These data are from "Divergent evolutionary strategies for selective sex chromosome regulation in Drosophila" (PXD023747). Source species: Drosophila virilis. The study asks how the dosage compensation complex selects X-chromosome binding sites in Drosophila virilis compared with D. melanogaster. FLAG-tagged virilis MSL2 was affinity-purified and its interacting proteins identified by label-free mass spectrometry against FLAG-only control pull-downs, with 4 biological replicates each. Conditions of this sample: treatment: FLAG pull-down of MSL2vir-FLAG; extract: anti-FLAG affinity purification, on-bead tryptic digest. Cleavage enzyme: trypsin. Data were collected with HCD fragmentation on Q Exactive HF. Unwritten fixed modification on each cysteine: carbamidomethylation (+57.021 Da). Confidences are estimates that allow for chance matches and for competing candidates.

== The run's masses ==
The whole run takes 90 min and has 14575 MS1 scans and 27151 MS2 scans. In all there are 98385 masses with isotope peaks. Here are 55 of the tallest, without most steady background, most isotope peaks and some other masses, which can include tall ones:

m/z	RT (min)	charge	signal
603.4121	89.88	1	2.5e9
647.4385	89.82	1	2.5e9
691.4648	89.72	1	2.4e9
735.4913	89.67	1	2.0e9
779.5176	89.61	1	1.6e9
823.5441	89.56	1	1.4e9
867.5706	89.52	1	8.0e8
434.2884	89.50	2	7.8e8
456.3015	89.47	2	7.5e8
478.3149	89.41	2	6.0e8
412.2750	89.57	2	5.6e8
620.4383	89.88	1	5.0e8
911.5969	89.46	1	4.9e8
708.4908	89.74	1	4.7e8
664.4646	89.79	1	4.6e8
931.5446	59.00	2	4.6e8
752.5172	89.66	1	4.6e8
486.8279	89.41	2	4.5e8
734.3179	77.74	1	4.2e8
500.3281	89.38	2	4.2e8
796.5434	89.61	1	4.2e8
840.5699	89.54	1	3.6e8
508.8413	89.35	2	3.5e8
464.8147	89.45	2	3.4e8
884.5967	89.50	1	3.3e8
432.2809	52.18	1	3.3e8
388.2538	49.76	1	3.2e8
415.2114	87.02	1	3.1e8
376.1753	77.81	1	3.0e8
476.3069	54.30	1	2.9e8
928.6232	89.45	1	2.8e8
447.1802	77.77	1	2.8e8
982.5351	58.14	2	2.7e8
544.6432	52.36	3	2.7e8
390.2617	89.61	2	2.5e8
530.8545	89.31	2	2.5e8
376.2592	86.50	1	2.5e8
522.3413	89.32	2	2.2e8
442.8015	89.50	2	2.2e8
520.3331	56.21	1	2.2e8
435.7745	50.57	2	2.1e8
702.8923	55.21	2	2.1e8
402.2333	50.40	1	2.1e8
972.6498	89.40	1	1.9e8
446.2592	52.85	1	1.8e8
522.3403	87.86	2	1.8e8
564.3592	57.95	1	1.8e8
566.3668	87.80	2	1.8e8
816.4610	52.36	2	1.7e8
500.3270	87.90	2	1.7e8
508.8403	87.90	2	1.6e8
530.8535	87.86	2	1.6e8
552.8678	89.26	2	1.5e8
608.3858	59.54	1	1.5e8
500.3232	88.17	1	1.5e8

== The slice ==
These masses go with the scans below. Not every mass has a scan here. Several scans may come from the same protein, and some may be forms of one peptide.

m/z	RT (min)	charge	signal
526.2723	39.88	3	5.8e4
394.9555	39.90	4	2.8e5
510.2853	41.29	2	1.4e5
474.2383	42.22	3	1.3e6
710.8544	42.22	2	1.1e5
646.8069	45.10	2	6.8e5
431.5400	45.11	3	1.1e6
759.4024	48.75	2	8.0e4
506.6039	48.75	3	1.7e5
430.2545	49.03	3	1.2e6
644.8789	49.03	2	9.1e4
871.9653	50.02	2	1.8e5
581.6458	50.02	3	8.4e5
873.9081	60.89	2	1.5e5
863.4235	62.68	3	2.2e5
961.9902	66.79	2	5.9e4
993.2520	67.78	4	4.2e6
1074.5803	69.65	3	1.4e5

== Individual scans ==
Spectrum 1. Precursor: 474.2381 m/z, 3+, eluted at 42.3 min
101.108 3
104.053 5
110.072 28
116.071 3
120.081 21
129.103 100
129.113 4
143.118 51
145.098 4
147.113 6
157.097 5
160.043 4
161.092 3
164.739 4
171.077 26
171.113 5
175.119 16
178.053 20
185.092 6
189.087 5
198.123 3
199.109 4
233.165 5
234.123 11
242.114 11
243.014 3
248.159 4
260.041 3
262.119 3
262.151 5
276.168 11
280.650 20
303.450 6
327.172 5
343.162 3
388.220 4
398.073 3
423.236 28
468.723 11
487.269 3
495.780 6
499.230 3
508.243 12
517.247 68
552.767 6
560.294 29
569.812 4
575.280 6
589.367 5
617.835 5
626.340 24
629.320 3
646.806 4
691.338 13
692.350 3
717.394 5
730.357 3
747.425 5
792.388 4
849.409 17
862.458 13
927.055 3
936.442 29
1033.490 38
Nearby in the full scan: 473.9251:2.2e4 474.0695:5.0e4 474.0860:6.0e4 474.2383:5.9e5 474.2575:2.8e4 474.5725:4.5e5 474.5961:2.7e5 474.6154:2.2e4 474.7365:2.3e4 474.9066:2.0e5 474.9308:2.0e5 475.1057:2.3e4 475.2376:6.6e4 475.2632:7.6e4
Assignments:
175.119,y1
276.168,y2
423.236,y3
560.294,y4
280.650,y4²⁺
691.338,y5
792.388,y6
849.409,y7
936.442,y8
468.723,y8²⁺
1033.490,y9
517.247,y9²⁺
552.767,y10²⁺
646.806,y12²⁺
388.220,b4
629.320,b7
508.243,y9-H2O²⁺
198.123,b2-H2O
199.109,b2-NH3
101.108,a1
157.097,internal-PS-CO
161.092,internal-ST-CO
171.077,internal-ST-H2O
185.092,internal-PS
189.087,internal-ST
242.114,internal-PSG
343.162,internal-PSGT
104.053,M immonium
110.072,H immonium
120.081,F immonium
129.113,R immonium
Shortlist:
1. KSTAPSGTMHFTR: firm
From: Dref (Dvir\Dref, B4M9F2)

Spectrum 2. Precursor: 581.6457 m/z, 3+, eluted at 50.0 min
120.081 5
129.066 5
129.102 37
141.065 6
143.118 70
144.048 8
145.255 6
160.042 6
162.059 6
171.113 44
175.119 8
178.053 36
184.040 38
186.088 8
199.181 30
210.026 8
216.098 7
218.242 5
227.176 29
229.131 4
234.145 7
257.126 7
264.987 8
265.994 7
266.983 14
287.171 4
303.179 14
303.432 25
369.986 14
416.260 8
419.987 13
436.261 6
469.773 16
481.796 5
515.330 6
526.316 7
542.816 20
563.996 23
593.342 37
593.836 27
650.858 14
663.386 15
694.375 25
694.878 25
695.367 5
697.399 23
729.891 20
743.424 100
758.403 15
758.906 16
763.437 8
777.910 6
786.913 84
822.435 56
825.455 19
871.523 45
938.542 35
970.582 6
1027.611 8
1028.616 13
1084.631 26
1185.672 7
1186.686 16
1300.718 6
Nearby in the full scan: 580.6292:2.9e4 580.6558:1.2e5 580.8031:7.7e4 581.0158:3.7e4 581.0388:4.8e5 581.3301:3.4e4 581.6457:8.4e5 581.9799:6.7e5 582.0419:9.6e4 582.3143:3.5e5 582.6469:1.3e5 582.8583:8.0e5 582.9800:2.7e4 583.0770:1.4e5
Assignments:
175.119,y1
303.179,y3
416.260,y4
515.330,y5
743.424,y7
871.523,y8
436.261,y8²⁺
970.582,y9
1027.611,y10
1084.631,y11
542.816,y11²⁺
1185.672,y12
593.342,y12²⁺
1300.718,y13
650.858,y13²⁺
694.375,y14²⁺
729.891,y15²⁺
758.403,y16²⁺
786.913,y17²⁺
822.435,y18²⁺
171.113,b2
777.910,y17-H2O²⁺
143.118,a2
129.066,internal-AG
186.088,internal-AGG
216.098,internal-GAS
257.126,internal-AGGA
694.878,y14²⁺+i
758.906,y16²⁺+i
Shortlist:
1. VAGGASDTGGVKPMVIAGR: firm
From: Uncharacterized protein, isoform A (Dvir\GJ17901, B4M9J9)

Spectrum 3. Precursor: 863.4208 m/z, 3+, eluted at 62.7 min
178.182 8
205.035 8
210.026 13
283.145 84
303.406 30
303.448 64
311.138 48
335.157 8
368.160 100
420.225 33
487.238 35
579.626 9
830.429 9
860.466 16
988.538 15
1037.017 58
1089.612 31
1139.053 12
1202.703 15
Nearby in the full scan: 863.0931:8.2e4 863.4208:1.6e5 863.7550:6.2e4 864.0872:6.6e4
Assignments:
420.225,y3
860.466,y7
1089.612,y9
1202.703,y10
830.429,y14²⁺
1037.017,y18²⁺
1139.053,y20²⁺
311.138,b2
368.160,b3
283.145,a2
Shortlist:
1. YFGFPSNDNDEVITKQNVVCIK picked at isotope +1: good
From: Dref (Dvir\Dref, B4M9F2)

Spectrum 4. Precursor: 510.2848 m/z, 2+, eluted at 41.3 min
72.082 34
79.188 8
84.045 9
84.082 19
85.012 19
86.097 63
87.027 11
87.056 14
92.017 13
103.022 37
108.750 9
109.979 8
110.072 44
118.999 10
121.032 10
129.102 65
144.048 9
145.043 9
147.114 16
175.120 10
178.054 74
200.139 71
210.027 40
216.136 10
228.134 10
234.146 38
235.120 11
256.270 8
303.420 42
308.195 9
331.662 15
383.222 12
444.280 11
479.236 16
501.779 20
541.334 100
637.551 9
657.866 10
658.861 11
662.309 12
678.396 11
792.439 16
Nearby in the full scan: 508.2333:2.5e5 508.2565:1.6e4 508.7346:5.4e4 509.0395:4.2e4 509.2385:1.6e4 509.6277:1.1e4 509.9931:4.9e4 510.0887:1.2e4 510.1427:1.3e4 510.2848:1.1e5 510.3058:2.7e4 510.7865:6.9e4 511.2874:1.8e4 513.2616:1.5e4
Assignments:
147.114,y1
234.146,y2
444.280,y4
541.334,y5
678.396,y6
792.439,y7
228.134,b2
479.236,b4
129.102,y1-H2O
216.136,y2-H2O
87.056,a1
200.139,a2
501.779,p-NH3²⁺
235.120,internal-HP
308.195,internal-PPL
84.082,K-NH3 immonium
86.097,L/I immonium
110.072,H immonium
Shortlist:
1. NLNHPPLSK: firm
From: Dref (Dvir\Dref, B4M9F2)

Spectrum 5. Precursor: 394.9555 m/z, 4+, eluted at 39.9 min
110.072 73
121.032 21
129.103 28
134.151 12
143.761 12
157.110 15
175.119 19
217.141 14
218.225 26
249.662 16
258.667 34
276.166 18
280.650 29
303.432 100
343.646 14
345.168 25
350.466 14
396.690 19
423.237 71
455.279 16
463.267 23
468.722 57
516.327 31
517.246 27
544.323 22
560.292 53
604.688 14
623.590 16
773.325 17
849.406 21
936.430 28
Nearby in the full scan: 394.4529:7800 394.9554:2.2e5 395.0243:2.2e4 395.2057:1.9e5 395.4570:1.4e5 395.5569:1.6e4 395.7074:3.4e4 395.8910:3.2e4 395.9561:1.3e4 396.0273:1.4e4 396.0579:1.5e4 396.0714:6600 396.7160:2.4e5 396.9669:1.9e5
Compared with scan 1, the neutral mass is about 156.10 Da heavier. Shared peaks include scan 1's y2, y3, y4, y4²⁺, y7, y8, y8²⁺ and y9²⁺. Moved by the same mass: that scan's b4 to 544.323 (b5 here).
Assignments:
175.119,y1
276.166,y2
423.237,y3
560.292,y4
280.650,y4²⁺
396.690,y6²⁺
849.406,y7
936.430,y8
468.722,y8²⁺
517.246,y9²⁺
345.168,y9³⁺
544.323,b5
157.110,y1-H2O
455.279,b4-H2O
516.327,a5
110.072,H immonium
Shortlist:
1. RKSTAPSGTMHFTR: firm
From: Dref (Dvir\Dref, B4M9F2)

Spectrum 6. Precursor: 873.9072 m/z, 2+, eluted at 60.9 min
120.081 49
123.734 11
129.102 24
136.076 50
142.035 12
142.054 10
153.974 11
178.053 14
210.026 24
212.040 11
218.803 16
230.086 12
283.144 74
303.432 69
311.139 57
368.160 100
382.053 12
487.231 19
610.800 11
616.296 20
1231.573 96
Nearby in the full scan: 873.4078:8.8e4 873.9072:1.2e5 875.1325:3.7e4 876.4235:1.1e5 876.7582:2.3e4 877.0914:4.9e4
Assignments:
1231.573,y11
616.296,y11²⁺
311.139,b2
368.160,b3
129.102,y1-H2O
283.144,a2
120.081,F immonium
136.076,Y immonium
Shortlist:
1. YFGFPSNDNDEVITK picked at isotope +1: tentative
From: Dref (Dvir\Dref, B4M9F2), if the peptide is right

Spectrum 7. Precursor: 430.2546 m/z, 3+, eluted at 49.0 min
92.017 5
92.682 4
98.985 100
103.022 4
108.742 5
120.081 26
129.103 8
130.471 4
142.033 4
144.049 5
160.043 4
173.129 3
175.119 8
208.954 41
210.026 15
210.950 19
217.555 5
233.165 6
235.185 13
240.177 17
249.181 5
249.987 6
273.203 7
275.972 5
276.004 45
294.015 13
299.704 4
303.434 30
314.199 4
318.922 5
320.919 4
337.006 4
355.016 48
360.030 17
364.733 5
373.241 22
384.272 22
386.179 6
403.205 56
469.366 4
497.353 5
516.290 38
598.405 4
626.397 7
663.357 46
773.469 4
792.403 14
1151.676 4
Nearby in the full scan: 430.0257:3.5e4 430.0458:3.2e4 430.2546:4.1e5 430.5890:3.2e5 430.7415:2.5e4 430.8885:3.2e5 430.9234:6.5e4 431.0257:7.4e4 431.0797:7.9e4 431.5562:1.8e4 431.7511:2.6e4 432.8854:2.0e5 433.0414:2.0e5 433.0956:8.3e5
Assignments:
175.119,y1
403.205,y3
516.290,y4
663.357,y5
792.403,y6
384.272,b3
497.353,b4
249.181,b4²⁺
626.397,b5
773.469,b6
386.179,y3-NH3
120.081,b2-NH3²⁺
240.177,b4-H2O²⁺
598.405,a5
Shortlist:
1. RVKLEFINNR: firm
From: Dref (Dvir\Dref, B4M9F2)

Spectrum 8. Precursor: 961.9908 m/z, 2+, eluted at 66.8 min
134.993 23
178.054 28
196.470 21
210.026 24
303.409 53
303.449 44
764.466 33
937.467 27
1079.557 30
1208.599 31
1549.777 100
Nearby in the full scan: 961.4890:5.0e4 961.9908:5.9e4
Assignments:
937.467,y9
1079.557,y11
1208.599,y12
1549.777,y15
Shortlist:
1. TGLTPLMEAASGGYIEVGR picked at isotope +1: tentative
From: K Homology domain-containing protein (Dvir\GJ10528, B4M5Q9), if the peptide is right

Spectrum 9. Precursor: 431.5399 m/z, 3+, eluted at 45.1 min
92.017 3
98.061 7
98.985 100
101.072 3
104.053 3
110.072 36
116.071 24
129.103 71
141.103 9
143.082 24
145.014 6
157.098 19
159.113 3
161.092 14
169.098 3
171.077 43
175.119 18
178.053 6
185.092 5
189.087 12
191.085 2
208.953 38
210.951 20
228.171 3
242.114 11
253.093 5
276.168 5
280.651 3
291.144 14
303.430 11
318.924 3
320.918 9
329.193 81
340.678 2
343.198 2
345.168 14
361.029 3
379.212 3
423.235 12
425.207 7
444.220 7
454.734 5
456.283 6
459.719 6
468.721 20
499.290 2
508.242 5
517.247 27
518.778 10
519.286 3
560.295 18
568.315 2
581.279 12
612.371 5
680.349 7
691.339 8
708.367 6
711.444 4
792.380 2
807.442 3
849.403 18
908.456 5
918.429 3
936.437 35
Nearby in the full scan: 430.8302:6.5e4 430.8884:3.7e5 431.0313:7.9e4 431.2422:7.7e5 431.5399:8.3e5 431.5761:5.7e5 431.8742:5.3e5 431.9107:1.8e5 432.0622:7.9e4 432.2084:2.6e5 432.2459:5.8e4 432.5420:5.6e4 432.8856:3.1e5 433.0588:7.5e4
Compared with scan 1, this peptide measures about 128.09 Da lighter. Shared peaks include scan 1's y4, y4²⁺, y5, y6, y7, y8, y8²⁺ and y9²⁺.
Assignments:
175.119,y1
276.168,y2
423.235,y3
560.295,y4
280.651,y4²⁺
691.339,y5
792.380,y6
849.403,y7
425.207,y7²⁺
936.437,y8
468.721,y8²⁺
517.247,y9²⁺
345.168,y9³⁺
189.087,b2
918.429,y8-H2O
459.719,y8-H2O²⁺
508.242,y9-H2O²⁺
171.077,b2-H2O
242.114,b3-H2O
161.092,a2
104.053,M immonium
110.072,H immonium
Shortlist:
1. STAPSGTMHFTR: firm
From: Dref (Dvir\Dref, B4M9F2)
Probably co-isolated: GVVKDIVHDPGR, 3+, precursor 431.24. Ions: b2 157.098, y3 329.193, y4 444.220, b5 499.290, y5 581.279, b6 612.371, y6 680.349, b7 711.444, y8 908.456

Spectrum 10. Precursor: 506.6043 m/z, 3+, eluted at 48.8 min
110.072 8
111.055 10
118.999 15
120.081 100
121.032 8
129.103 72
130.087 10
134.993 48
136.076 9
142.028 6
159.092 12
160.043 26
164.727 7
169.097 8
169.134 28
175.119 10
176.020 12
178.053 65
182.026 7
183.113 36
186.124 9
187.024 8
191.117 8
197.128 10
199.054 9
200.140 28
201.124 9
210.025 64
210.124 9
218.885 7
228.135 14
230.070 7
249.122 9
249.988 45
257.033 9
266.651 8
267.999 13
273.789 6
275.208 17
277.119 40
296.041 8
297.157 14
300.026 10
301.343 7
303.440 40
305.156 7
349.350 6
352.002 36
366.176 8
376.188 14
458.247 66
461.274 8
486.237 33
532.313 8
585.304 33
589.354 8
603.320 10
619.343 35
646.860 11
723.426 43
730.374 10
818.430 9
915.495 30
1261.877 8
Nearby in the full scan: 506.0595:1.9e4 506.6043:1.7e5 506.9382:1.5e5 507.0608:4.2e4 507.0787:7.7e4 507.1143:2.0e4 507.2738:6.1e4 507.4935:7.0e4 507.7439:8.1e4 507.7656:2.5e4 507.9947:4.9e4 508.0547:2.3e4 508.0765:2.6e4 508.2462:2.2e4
Assignments:
275.208,y2
461.274,y4
532.313,y5
619.343,y6
818.430,y8
915.495,y9
458.247,y9²⁺
228.135,b2
603.320,b5
129.103,y1-H2O
130.087,y1-NH3
730.374,y7-NH3
210.124,b2-H2O
486.237,b4-H2O
585.304,b5-H2O
200.140,a2
297.157,internal-PAQ
376.188,internal-VFE
120.081,F immonium
Shortlist:
1. QVFEVPAQSAADKK: firm
From: Amino acid permease/ SLC12A domain-containing protein (Dvir\GJ11604, B4LFL6)

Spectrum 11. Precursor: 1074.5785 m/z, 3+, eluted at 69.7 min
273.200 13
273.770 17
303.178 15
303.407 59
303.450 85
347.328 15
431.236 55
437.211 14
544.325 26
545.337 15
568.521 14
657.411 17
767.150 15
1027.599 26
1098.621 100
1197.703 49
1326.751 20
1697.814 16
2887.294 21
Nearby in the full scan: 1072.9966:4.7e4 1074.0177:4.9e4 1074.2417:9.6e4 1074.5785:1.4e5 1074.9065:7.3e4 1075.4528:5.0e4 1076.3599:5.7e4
Assignments:
303.178,y2
431.236,y3
544.325,y4
657.411,y5
1027.599,y8
1098.621,y9
1197.703,y10
Shortlist:
1. LLQQQQQRPSTQSELEQVAQELLLQQR picked at isotope +2: fair
2. LLQQQQQRPSTQSELEQ(deam)VAQELLLQQR picked at isotope +1: speculative
Either deamidation, or the instrument picked a heavier isotope.
From: K Homology domain-containing protein (Dvir\GJ10528, B4M5Q9)

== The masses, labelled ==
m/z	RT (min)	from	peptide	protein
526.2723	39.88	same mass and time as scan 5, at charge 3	RKSTAPSGTMHFTR	Dvir\Dref
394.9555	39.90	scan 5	RKSTAPSGTMHFTR	Dvir\Dref
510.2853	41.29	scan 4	NLNHPPLSK	Dvir\Dref
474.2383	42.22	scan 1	KSTAPSGTMHFTR	Dvir\Dref
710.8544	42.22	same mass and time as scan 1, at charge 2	KSTAPSGTMHFTR	Dvir\Dref
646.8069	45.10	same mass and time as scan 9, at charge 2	STAPSGTMHFTR	Dvir\Dref
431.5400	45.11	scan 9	STAPSGTMHFTR	Dvir\Dref
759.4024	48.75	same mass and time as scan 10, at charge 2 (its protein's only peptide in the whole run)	QVFEVPAQSAADKK	Amino acid permease/ SLC12A domain-containing protein (B4LFL6) (rests on one peptide)
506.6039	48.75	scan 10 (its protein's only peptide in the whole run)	QVFEVPAQSAADKK	Amino acid permease/ SLC12A domain-containing protein (B4LFL6) (rests on one peptide)
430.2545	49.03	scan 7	RVKLEFINNR	Dvir\Dref
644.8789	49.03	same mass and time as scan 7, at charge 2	RVKLEFINNR	Dvir\Dref
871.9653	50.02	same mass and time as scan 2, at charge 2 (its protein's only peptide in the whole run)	VAGGASDTGGVKPMVIAGR	Uncharacterized protein, isoform A (B4M9J9) (rests on one peptide)
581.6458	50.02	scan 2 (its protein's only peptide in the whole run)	VAGGASDTGGVKPMVIAGR	Uncharacterized protein, isoform A (B4M9J9) (rests on one peptide)
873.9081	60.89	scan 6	YFGFPSNDNDEVITK picked at isotope +1 (uncertain)	Dvir\Dref, if the peptide is right
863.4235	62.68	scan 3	YFGFPSNDNDEVITKQNVVCIK picked at isotope +1	Dvir\Dref
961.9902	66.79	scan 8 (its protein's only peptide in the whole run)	TGLTPLMEAASGGYIEVGR picked at isotope +1 (uncertain)	K Homology domain-containing protein (B4M5Q9), if the peptide is right (rests on one peptide)
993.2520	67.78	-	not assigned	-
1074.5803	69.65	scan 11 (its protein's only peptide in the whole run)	LLQQQQQRPSTQSELEQVAQELLLQQR picked at isotope +2 (uncertain)	K Homology domain-containing protein (B4M5Q9) (rests on one peptide)

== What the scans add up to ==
- Scans 1, 3, 4, 5, 7 and 9: 6 peptides of Dref (Dvir\Dref, B4M9F2). These scans cover residues 38-59, 104-112, 119-128 and 197-210 of its 742 residues. Scan 6 may belong here too.